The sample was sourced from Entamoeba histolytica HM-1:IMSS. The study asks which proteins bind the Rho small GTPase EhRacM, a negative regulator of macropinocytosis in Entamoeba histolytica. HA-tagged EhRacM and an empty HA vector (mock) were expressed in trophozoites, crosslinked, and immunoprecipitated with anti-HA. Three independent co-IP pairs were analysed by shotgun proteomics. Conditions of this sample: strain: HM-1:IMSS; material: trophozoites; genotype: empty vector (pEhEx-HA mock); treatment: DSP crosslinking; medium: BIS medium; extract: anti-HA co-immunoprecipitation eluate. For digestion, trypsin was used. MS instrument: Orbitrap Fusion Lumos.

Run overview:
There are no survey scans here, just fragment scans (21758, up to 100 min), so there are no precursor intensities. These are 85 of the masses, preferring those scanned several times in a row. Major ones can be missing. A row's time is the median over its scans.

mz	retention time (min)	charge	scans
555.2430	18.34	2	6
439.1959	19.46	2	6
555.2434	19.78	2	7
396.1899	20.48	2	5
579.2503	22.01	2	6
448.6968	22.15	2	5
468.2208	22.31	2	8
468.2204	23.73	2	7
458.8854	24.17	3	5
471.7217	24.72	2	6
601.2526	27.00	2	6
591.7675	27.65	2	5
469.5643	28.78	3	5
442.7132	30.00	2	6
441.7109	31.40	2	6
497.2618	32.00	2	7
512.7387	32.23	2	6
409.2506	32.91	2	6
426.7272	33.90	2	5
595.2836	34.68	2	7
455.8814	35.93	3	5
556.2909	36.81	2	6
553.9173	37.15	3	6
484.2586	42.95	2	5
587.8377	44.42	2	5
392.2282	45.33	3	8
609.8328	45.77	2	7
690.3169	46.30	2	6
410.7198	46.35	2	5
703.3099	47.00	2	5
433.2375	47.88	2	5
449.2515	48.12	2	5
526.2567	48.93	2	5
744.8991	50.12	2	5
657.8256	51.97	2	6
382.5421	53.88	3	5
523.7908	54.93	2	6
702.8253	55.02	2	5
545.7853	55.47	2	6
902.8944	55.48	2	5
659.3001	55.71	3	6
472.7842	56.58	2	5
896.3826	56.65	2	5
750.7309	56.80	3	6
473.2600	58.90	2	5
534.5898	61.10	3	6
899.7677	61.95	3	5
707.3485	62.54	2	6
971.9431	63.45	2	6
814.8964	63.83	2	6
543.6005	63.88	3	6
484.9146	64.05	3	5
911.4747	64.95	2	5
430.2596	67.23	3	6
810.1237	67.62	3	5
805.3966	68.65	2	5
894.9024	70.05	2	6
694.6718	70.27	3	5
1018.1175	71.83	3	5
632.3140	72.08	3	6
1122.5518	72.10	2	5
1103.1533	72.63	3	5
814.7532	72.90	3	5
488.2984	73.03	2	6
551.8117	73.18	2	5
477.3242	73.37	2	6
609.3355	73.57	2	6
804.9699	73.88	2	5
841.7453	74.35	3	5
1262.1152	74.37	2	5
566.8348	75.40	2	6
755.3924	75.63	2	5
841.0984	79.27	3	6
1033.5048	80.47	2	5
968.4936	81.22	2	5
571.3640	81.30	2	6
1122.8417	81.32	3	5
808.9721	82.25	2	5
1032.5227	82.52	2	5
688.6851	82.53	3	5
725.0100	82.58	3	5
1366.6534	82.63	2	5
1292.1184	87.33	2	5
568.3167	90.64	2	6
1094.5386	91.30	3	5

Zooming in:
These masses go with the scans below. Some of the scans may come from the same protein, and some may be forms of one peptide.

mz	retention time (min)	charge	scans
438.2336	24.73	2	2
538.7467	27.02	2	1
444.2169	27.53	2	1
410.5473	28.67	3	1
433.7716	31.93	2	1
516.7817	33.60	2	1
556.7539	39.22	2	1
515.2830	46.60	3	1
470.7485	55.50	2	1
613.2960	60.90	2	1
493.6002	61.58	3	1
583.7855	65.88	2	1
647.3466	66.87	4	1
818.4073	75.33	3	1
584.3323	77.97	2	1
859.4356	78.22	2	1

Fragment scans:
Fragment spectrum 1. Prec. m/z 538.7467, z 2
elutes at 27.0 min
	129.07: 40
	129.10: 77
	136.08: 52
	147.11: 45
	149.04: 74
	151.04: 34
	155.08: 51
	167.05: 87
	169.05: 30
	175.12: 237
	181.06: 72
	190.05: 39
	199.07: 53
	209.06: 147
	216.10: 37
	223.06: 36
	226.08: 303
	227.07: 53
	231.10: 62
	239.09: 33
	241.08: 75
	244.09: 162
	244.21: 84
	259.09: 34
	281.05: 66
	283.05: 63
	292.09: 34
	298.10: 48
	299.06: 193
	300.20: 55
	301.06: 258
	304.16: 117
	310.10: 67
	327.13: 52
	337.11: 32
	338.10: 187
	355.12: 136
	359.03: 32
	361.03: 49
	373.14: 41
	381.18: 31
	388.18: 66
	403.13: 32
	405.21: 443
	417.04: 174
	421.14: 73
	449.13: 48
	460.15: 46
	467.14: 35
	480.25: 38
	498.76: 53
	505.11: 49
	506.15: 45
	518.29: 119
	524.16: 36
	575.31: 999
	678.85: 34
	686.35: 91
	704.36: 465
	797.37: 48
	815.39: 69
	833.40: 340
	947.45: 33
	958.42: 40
Peak identities:
y1 175.12
y2 304.16
y3 405.21
y4 518.29
y5 575.31
y6 704.36
y7 833.40
y8 947.45
b2 244.09
b3 373.14
y3-17 388.18
y6-18 686.35
y7-18 815.39
b2-18 226.08
b2-17 227.07
b3-18 355.12
a2 216.10
internal TE 231.10
internal EE-18 241.08
internal EE 259.09
Top hit: ENEEGLTER - 0.99
Protein: Long-chain-fatty-acid--CoA ligase, putative (EHI_147010, C4M8T2)

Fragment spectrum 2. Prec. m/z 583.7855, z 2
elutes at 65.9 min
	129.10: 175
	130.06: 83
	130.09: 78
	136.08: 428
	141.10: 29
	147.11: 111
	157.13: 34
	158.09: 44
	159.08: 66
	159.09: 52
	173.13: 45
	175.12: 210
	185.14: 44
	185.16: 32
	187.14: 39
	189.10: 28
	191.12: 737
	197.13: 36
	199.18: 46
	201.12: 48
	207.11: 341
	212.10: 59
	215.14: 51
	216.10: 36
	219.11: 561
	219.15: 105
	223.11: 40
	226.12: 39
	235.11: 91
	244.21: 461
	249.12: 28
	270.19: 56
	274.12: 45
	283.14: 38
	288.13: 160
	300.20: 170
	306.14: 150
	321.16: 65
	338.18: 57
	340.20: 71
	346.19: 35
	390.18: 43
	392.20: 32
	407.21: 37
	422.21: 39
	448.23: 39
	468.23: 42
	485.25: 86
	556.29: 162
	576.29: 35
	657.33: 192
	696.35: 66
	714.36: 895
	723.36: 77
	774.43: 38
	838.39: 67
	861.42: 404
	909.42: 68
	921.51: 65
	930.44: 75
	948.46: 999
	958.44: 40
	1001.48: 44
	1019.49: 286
Peak identities:
y1 175.12
y2 338.18
y3 485.25
y4 556.29
y5 657.33
y6 714.36
y7 861.42
y8 948.46
y9 1019.49
b2 219.11
b3 306.14
y1-17 158.09
y2-17 321.16
y3-17 468.23
y6-18 696.35
y7-18^2+ 422.21
y8-18 930.44
y9-18 1001.48
b3-18 288.13
a2 191.12
internal AS 159.08
internal SF-28 207.11
internal SF 235.11
imm(Y) 136.08
Top hit: FASFGTAFYR - 0.99
Protein: Ras-related protein Rab-7b (EHI_081330, A0A8U0WPE3)

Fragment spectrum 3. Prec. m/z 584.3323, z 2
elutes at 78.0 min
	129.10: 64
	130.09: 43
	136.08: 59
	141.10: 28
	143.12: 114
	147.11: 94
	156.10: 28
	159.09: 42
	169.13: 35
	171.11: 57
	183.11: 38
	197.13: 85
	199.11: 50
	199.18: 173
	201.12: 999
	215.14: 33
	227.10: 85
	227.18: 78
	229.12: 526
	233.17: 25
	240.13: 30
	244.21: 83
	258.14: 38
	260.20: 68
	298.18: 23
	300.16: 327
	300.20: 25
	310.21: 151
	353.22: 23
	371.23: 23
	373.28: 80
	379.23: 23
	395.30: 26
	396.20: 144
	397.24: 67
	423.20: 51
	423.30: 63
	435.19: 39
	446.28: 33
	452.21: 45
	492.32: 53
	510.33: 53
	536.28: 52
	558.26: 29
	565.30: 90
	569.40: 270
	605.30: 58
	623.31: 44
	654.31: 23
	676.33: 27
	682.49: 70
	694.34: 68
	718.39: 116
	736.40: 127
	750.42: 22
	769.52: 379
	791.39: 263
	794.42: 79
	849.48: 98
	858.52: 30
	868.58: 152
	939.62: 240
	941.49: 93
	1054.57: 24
Peak identities:
y1 147.11
y2 260.20
y3 446.28
y7 794.42
y8 941.49
y9 1054.57
b2 227.18
y1-18 129.10
y1-17 130.09
a2 199.18
imm(Y) 136.08
imm(W) 159.09
Top hit: ILFGAGYWIK - 0.90
Protein: Long-chain-fatty-acid--CoA ligase, putative (EHI_147010, C4M8T2)
Likely also present: DIAVSLPVIIK (2+, m/z 584.37): b2 229.12, b3 300.16, y3 373.28, y5 569.40, y6 682.49, y7 769.52, y8 868.58, y9 939.62

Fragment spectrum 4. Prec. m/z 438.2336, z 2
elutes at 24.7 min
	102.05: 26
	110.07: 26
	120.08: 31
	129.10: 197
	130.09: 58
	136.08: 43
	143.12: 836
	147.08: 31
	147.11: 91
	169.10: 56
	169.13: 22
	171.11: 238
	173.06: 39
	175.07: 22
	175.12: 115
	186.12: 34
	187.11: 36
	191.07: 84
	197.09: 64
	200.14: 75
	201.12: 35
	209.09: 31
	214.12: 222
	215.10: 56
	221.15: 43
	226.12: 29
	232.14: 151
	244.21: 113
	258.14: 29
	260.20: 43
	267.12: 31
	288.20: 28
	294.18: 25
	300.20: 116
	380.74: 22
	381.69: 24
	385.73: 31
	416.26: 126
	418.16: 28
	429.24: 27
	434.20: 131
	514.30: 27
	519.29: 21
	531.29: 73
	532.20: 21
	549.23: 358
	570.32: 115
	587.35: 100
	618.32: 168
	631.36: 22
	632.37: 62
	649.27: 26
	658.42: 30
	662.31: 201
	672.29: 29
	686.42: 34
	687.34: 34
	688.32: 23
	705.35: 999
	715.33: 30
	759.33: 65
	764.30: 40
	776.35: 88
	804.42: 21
Peak identities:
y1 175.12
y2 288.20
y3 416.26
y4 531.29
y5 618.32
y6 705.35
y7 804.42
b2 171.11
b3 258.14
y6-18 687.34
y6-17 688.32
a2 143.12
internal SS-28 147.08
internal VS-18 169.10
internal SS 175.07
internal VS 187.11
internal SSDQ 418.16
Top hit: AVSSDQLR - 0.99
Protein: Ras-related protein Rab-7b (EHI_081330, A0A8U0WPE3)
Likely also present: VNIDSDGR (2+, m/z 438.21): b2 214.12, y2 232.14, y4 434.20, y5 549.23, y6 662.31, y7 776.35

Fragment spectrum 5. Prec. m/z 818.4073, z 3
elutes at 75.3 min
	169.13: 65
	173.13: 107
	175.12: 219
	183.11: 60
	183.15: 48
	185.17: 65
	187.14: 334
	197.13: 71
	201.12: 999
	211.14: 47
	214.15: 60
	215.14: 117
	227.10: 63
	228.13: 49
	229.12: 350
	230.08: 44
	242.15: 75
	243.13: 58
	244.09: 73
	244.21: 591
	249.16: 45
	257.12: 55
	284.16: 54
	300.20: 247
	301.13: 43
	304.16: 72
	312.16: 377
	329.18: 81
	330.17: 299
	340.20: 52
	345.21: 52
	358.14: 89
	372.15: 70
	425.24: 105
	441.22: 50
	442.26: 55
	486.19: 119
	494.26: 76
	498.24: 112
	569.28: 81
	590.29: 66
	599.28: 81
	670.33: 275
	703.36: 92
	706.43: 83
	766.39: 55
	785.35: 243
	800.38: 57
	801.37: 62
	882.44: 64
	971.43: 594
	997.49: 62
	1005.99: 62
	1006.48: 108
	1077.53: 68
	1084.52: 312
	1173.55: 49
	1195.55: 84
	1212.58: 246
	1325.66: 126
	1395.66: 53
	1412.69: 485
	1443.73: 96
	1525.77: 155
Peak identities:
y1 175.12
y2 304.16
y3 441.22
y4 498.24
y5 569.28
y6 670.33
y7 785.35
y8 971.43
y9 1084.52
y10 1212.58
y11 1325.66
y12 1412.69
y13 1525.77
y17^2+ 1005.99
b2 229.12
b3 330.17
b7 800.38
y10-17 1195.55
y12-17 1395.66
y15-18^2+ 882.44
b3-18 312.16
b4-18 425.24
a2 201.12
internal IT-28 187.14
internal IT-18 197.13
internal QI-28 214.15
internal IT 215.14
internal IN 228.13
internal ND 230.08
internal QI 242.15
internal DQ 244.09
internal QQ 257.12
internal TIN 329.18
internal NDQ 358.14
internal DQQ 372.15
internal ITIN 442.26
internal NDQQ 486.19
y17^2+ 13C 1006.48
Top hit: DITINDQQISLQIWDTAGHER - 0.99
Protein: Ras-related protein Rab-7b (EHI_081330, A0A8U0WPE3)

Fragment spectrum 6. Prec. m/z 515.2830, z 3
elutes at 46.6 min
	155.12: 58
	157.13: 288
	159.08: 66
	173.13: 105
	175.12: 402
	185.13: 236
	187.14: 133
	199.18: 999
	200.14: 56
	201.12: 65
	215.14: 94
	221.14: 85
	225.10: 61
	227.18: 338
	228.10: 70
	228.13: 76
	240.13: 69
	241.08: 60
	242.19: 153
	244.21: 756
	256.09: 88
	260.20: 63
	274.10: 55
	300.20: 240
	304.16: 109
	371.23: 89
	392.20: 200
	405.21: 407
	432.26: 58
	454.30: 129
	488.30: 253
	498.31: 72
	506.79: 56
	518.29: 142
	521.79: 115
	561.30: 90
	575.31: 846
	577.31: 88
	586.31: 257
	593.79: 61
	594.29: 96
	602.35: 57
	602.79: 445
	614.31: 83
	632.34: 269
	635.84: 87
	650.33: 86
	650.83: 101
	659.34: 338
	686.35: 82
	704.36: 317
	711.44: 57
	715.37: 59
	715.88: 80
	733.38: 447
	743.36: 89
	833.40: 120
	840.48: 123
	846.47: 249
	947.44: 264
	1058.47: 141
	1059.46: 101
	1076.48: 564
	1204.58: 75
Compared with scan 1, this peptide measures about 467.35 Da heavier. The peaks in common include scan 1's y1, y2, y3, y4, y5, y6, y7 and y8. Shifted by that mass: that scan's b2 to 711.44 (b6 here), b3 to 840.48 (b7 here).
Peak identities:
y1 175.12
y2 304.16
y3 405.21
y4 518.29
y5 575.31
y6 704.36
y7 833.40
y8 947.44
y9 1076.48
y10 1204.58
y10^2+ 602.79
y11^2+ 659.34
y12^2+ 715.88
b2 227.18
b6 711.44
b7 840.48
y6-18 686.35
y9-18 1058.47
y9-17 1059.46
y10-18^2+ 593.79
y10-17^2+ 594.29
y11-18^2+ 650.33
a2 199.18
internal LT-28 187.14
internal LT 215.14
internal LK 242.19
internal LKE 371.23
y11-18^2+ 13C 650.83
Top hit: LLLKENEEGLTER - 0.99
Protein: Long-chain-fatty-acid--CoA ligase, putative (EHI_147010, C4M8T2)
Likely also present: ALLTAEASVR (2+, m/z 515.80): b2 185.13, y4 432.26, y5 561.30, y6 632.34, y7 733.38, y8 846.47

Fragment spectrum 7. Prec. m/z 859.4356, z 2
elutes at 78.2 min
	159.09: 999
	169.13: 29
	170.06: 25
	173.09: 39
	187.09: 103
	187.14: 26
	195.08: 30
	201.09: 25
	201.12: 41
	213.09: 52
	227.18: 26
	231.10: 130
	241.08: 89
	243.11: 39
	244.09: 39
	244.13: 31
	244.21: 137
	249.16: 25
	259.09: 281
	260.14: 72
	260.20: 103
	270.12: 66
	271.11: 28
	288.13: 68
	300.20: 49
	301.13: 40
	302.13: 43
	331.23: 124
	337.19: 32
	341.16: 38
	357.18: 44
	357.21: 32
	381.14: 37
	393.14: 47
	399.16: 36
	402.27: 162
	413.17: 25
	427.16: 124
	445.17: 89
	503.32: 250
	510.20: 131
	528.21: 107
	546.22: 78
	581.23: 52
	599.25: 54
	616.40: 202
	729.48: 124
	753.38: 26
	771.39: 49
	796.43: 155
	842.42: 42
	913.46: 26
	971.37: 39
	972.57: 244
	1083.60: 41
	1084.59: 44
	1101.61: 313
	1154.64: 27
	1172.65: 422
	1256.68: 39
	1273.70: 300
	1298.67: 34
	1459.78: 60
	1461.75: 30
Peak identities:
y2 260.20
y3 331.23
y4 402.27
y5 503.32
y6 616.40
y7 729.48
y9 972.57
y10 1101.61
y11 1172.65
y12 1273.70
y13 1459.78
b2 259.09
b3 445.17
b4 546.22
y10-18 1083.60
y10-17 1084.59
y11-18 1154.64
y12-17 1256.68
b2-18 241.08
b3-18 427.16
b4-18 528.21
b5-18 599.25
b8-18 971.37
a2 231.10
internal TA 173.09
internal AE 201.09
internal LL 227.18
internal EN 244.09
internal TAA 244.13
internal WT-28 260.14
internal WT-18 270.12
internal WT 288.13
internal TAE 302.13
internal NEL 357.18
internal LTAA 357.21
imm(W) 159.09
Top hit: EEWTAENELLTAALK - 0.99
Protein: Long-chain-fatty-acid--CoA ligase, putative (EHI_147010, C4M8T2)

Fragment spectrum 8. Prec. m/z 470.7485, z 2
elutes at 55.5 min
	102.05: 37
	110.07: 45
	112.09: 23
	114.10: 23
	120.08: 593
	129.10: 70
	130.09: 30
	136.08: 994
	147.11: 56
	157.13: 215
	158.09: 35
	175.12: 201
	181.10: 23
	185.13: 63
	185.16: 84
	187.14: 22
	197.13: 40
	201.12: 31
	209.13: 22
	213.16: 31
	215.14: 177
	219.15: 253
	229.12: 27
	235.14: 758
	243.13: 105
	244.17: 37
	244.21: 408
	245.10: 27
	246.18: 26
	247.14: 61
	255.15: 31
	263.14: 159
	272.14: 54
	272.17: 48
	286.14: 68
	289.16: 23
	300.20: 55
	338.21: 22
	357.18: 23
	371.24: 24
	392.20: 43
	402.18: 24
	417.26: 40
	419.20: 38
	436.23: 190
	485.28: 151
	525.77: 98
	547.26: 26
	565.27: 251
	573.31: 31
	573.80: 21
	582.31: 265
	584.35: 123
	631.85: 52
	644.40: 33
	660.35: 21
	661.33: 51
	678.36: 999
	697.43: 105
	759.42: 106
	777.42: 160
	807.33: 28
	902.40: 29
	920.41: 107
Peak identities:
y1 175.12
y2 289.16
y3 436.23
y4 565.27
y5 678.36
y6 777.42
b2 263.14
y1-17 158.09
y2-17 272.14
y3-17 419.20
y4-18 547.26
y5-18 660.35
y5-17 661.33
a2 235.14
internal VL-28 185.16
internal VL 213.16
internal LE-28 215.14
internal LE 243.13
imm(E) 102.05
imm(R-17) 112.09
imm(F) 120.08
imm(Y) 136.08
Top hit: YVLEFNR - 0.99
Protein: Long-chain-fatty-acid--CoA ligase, putative (EHI_147010, C4M8T2)

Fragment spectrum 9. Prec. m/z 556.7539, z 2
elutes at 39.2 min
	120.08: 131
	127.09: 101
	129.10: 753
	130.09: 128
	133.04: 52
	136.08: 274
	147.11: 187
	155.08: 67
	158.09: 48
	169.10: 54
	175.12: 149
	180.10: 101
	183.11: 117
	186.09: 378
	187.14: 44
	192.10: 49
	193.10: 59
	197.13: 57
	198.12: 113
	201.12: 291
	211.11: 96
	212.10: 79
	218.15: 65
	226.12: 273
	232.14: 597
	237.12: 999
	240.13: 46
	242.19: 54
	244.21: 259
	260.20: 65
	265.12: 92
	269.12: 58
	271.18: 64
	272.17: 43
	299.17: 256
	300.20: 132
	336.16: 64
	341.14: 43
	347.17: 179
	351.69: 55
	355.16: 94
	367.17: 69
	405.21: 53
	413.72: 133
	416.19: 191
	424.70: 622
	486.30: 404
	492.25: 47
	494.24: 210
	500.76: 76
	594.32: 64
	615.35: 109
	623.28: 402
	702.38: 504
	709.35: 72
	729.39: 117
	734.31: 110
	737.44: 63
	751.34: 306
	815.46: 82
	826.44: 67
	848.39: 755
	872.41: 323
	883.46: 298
Peak identities:
y1 175.12
y2 232.14
y3 347.17
y4 494.24
y5 623.28
y6 751.34
y7 848.39
y7^2+ 424.70
b2 265.12
y1-17 158.09
y6-17 734.31
y6-18^2+ 367.17
y7-17^2+ 416.19
a2 237.12
internal PQ-28 198.12
internal PQ 226.12
internal PQE 355.16
imm(F) 120.08
imm(Y) 136.08
Top hit: TYPQEFN(deam)GR - 0.99
Protein: Long-chain-fatty-acid--CoA ligase, putative (EHI_147010, C4M8T2)

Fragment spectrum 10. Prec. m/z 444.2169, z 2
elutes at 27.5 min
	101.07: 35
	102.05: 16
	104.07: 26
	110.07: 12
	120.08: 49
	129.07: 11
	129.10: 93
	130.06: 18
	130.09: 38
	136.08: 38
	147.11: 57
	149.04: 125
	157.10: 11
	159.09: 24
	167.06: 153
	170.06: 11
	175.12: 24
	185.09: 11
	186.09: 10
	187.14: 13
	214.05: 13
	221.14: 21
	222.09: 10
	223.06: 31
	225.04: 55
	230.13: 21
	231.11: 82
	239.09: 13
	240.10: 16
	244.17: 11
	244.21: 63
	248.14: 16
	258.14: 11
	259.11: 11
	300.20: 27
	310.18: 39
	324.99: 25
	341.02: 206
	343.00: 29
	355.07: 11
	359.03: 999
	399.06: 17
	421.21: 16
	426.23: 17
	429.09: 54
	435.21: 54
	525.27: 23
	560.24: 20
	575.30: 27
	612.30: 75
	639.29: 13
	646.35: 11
Peak identities:
y1 147.11
y2 310.18
y4 525.27
y5 612.30
y1-18 129.10
y1-17 130.09
y3-17 421.21
b2-17 259.11
b5-18 560.24
a1 101.07
a2 248.14
prec-18^2+ 435.21
imm(F) 120.08
imm(Y) 136.08
Top hit: QFSSQYK - 0.98
Protein: Ras-related protein Rab-7b (EHI_081330, A0A8U0WPE3)

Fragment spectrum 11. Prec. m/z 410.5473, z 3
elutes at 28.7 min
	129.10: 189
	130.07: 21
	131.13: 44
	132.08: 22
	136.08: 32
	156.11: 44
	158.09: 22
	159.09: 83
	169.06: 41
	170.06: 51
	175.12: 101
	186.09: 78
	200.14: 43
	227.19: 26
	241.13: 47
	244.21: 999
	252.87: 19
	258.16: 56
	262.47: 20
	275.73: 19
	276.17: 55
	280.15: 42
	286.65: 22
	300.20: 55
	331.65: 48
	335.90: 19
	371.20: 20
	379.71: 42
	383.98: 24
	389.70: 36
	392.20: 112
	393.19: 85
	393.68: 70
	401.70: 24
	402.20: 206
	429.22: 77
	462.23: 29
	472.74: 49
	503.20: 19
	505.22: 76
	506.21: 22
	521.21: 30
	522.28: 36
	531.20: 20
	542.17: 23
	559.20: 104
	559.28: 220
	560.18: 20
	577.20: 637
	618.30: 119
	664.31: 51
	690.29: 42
Peak identities:
y1 175.12
y2 276.17
y4 462.23
y5 559.28
y5^2+ 280.15
y7^2+ 379.71
y9^2+ 472.74
y10^2+ 522.28
y1-17 158.09
y7-17^2+ 371.20
a2 258.16
imm(W) 159.09
Top hit: WVGEAKPGETR - 0.99
Protein: Long-chain-fatty-acid--CoA ligase, putative (EHI_147010, C4M8T2)

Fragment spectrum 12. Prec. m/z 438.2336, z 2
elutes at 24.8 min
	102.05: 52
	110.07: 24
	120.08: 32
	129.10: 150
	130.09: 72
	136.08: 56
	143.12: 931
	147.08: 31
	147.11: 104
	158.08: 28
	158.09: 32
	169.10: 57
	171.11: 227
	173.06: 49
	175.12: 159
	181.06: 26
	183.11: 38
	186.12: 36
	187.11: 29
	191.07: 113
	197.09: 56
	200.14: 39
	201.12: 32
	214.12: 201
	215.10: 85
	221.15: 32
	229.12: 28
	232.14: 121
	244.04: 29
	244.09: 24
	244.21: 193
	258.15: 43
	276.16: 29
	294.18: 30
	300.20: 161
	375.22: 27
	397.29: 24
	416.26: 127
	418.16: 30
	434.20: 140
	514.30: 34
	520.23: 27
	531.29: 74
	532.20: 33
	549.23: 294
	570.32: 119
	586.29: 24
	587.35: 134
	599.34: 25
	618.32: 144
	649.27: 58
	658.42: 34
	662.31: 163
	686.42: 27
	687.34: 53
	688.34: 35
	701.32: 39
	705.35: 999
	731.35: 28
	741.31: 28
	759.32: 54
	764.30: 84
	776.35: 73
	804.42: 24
The same precursor as scan 4 and at about the same time. Recurring here: that scan's b2, b3, y1, y3, y4, y5, y6 and y7.
Peak identities:
y1 175.12
y3 416.26
y4 531.29
y5 618.32
y6 705.35
y7 804.42
b2 171.11
b3 258.15
y1-17 158.09
y6-18 687.34
a2 143.12
internal VS-18 169.10
internal VS 187.11
internal DQ 244.09
internal SSDQ 418.16
Top hit: AVSSDQLR - 0.99
Protein: Ras-related protein Rab-7b (EHI_081330, A0A8U0WPE3)
Likely also present: VNIDSDGR (2+, m/z 438.21): b2 214.12, y2 232.14, y4 434.20, y5 549.23, y6 662.31, y7 776.35

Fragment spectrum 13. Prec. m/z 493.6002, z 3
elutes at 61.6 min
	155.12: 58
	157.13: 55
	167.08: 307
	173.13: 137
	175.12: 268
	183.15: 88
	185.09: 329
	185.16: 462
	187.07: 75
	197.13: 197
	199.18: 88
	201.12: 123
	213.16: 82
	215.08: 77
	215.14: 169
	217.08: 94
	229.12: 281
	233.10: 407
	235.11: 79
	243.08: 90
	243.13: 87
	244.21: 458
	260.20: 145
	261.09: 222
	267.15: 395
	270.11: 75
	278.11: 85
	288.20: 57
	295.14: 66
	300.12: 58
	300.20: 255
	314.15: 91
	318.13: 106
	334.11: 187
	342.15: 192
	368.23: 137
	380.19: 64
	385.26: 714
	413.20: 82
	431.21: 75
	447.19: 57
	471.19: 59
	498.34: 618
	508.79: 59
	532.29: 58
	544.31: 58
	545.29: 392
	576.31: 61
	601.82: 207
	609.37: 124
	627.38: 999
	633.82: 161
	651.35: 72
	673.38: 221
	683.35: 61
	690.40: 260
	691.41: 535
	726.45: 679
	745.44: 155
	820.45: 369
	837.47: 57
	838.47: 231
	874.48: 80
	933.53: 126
Peak identities:
y1 175.12
y4 545.29
y5 673.38
y6 820.45
y7 933.53
y9^2+ 576.31
y10^2+ 633.82
y11^2+ 683.35
b2 213.16
y9-64^2+ 544.31
y10-64^2+ 601.82
y11-64^2+ 651.35
a2 185.16
Top hit: LVDAM(ox)IFKPLC(cam)R - 0.99
Protein: Long-chain-fatty-acid--CoA ligase, putative (EHI_147010, C4M8T2)

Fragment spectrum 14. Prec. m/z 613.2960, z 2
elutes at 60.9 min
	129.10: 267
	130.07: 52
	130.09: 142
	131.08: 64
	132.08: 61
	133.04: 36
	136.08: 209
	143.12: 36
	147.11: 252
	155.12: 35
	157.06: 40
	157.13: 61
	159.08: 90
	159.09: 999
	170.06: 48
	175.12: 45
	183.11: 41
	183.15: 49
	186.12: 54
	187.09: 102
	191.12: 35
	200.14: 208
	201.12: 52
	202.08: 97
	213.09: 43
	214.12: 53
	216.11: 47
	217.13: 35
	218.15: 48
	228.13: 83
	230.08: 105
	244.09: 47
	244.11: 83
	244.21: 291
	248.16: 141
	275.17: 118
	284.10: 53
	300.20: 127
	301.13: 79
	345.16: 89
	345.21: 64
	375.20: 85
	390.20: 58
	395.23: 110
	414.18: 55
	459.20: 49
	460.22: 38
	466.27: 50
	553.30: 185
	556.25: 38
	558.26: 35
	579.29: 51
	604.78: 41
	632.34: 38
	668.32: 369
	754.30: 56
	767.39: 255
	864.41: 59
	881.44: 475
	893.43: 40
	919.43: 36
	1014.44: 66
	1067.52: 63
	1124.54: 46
Peak identities:
y1 147.11
y2 248.16
y3 395.23
y4 466.27
y5 553.30
y6 668.32
y7 767.39
y8 881.44
y9 1067.52
y10 1124.54
b2 159.08
b3 345.16
b4 459.20
b5 558.26
y1-18 129.10
y1-17 130.09
y8-17 864.41
a2 131.08
prec-17^2+ 604.78
internal NV-28 186.12
internal NV 214.12
internal GW-28 216.11
internal GW 244.11
internal WN 301.13
imm(W) 159.09
Top hit: TGWNVDSAFTK - 0.99
Protein: Ras-related protein Rab-7b (EHI_081330, A0A8U0WPE3)

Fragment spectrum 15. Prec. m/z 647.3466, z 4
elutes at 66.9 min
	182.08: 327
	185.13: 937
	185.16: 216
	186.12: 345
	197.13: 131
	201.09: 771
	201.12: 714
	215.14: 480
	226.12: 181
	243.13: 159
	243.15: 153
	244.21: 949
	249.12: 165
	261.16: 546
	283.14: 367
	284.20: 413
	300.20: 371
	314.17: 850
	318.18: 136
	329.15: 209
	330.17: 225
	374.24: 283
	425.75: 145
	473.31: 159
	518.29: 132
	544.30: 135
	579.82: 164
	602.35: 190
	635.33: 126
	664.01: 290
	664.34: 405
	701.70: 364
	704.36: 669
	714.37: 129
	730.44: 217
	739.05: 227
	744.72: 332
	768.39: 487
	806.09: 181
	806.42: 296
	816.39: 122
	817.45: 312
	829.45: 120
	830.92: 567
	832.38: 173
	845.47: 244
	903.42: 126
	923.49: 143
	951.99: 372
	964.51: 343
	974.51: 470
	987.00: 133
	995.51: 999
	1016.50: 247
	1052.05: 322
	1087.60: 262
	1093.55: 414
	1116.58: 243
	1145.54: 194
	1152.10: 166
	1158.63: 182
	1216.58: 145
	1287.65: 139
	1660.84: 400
Peak identities:
y2 261.16
y3 374.24
y4 473.31
y5 602.35
y6 730.44
y7 845.47
y8 974.51
y9 1087.60
y9^2+ 544.30
y10 1158.63
y10^2+ 579.82
y14 1660.84
y14^2+ 830.92
y16^2+ 923.49
y17^2+ 951.99
y18^2+ 995.51
y18^3+ 664.01
y19^2+ 1052.05
y19^3+ 701.70
y20^2+ 1116.58
y20^3+ 744.72
y21^2+ 1152.10
y21^3+ 768.39
y22^3+ 806.09
b3 284.20
y11-18^2+ 635.33
y18-17^2+ 987.00
internal IA 185.13
internal GK 186.12
internal AE 201.09
internal LS 201.12
internal EL-28 215.14
internal EL 243.13
internal IAE 314.17
internal ELS 330.17
y18^3+ 13C 664.34
y22^3+ 13C 806.42
Top hit: AVIAELSGGKPFEEAIEDKEVLNK - 0.99
Protein: Long-chain-fatty-acid--CoA ligase, putative (EHI_147010, C4M8T2)

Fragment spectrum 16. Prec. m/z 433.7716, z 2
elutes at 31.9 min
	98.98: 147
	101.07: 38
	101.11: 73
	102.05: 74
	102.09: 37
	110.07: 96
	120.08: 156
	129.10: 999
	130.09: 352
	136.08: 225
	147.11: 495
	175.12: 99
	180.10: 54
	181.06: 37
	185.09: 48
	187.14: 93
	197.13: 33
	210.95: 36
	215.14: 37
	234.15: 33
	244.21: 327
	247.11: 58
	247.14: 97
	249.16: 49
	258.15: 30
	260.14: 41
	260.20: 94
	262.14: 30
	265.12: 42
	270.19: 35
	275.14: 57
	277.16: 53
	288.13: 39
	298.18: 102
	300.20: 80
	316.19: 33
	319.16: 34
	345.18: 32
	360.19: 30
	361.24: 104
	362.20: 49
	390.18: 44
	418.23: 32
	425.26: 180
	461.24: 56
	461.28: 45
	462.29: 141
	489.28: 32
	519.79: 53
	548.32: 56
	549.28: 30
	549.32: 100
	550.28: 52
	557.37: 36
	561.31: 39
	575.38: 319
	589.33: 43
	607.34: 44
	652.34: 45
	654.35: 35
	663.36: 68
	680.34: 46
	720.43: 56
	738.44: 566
Peak identities:
y1 147.11
y2 260.20
y3 361.24
y4 462.29
y5 575.38
y6 738.44
b5 607.34
b6 720.43
y1-18 129.10
y1-17 130.09
y5-18 557.37
b2-17 275.14
b4-17 489.28
b5-18 589.33
a1 101.11
prec-17^2+ 425.26
internal LT-28 187.14
internal LT-18 197.13
internal LT 215.14
internal YL-28 249.16
internal YL 277.16
internal LTT-18 298.18
internal LTT 316.19
imm(Y) 136.08
Top hit: KYLTTLK - 0.99
Protein: Peroxiredoxin (EHI_123390, B1N5A8)

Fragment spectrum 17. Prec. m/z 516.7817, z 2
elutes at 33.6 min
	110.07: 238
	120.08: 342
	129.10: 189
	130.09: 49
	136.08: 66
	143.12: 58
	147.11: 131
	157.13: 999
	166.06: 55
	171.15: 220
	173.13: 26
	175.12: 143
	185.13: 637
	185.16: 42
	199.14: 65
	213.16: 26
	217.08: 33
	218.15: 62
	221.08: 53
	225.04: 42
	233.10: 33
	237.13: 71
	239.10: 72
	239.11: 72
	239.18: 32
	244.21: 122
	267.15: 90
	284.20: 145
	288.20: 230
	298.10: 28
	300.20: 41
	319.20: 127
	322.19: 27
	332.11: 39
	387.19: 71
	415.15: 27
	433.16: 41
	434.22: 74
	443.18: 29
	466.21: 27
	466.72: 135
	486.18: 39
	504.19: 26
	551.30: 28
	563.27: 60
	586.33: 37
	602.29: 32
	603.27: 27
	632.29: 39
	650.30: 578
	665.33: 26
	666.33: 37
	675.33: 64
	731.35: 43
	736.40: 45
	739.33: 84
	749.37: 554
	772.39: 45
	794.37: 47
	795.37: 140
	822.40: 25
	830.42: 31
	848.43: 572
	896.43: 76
Peak identities:
y1 147.11
y2 218.15
y3 319.20
y4 434.22
y5 563.27
y6 650.30
y7 749.37
y8 848.43
b2 185.13
b3 284.20
y1-18 129.10
y1-17 130.09
y6-18 632.29
y7-18 731.35
y8-18 830.42
a2 157.13
internal VV-28 171.15
internal IV-28 185.16
internal VV 199.14
internal IV 213.16
internal SE 217.08
internal SED 332.11
internal SEDT 433.16
Top hit: AIVVSEDTAK - 0.99
Protein: Long-chain-fatty-acid--CoA ligase, putative (EHI_147010, C4M8T2)

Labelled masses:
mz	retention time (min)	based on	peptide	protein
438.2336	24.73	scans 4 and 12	AVSSDQLR	Ras-related protein Rab-7b (A0A8U0WPE3)
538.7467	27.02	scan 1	ENEEGLTER	Long-chain-fatty-acid--CoA ligase, putative (C4M8T2)
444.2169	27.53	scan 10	QFSSQYK	Ras-related protein Rab-7b (A0A8U0WPE3)
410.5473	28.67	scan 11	WVGEAKPGETR	Long-chain-fatty-acid--CoA ligase, putative (C4M8T2)
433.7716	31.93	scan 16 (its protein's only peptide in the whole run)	KYLTTLK	Peroxiredoxin (B1N5A8) (rests on one peptide)
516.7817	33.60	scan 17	AIVVSEDTAK	Long-chain-fatty-acid--CoA ligase, putative (C4M8T2)
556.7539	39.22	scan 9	TYPQEFN(deam)GR	Long-chain-fatty-acid--CoA ligase, putative (C4M8T2)
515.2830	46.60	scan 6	LLLKENEEGLTER	Long-chain-fatty-acid--CoA ligase, putative (C4M8T2)
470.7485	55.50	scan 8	YVLEFNR	Long-chain-fatty-acid--CoA ligase, putative (C4M8T2)
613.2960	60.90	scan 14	TGWNVDSAFTK	Ras-related protein Rab-7b (A0A8U0WPE3)
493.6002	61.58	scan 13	LVDAM(ox)IFKPLC(cam)R	Long-chain-fatty-acid--CoA ligase, putative (C4M8T2)
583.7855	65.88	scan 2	FASFGTAFYR	Ras-related protein Rab-7b (A0A8U0WPE3)
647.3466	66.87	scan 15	AVIAELSGGKPFEEAIEDKEVLNK	Long-chain-fatty-acid--CoA ligase, putative (C4M8T2)
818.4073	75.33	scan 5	DITINDQQISLQIWDTAGHER	Ras-related protein Rab-7b (A0A8U0WPE3)
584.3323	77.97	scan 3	ILFGAGYWIK	Long-chain-fatty-acid--CoA ligase, putative (C4M8T2)
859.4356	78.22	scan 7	EEWTAENELLTAALK	Long-chain-fatty-acid--CoA ligase, putative (C4M8T2)

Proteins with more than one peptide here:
- Scans 1, 3, 6, 7, 8, 9, 11, 13, 15 and 17: 10 peptides of Long-chain-fatty-acid--CoA ligase, putative (EHI_147010, C4M8T2). These scans cover residues 24-43, 193-202, 280-286, 369-378, 399-410, 598-621, 624-636 and 647-661 of its 682 residues.
- Scans 2, 4, 5, 10, 12 and 14: 5 peptides of Ras-related protein Rab-7b (EHI_081330, A0A8U0WPE3). These scans cover residues 34-40, 51-81, 137-144 and 161-171 of its 207 residues.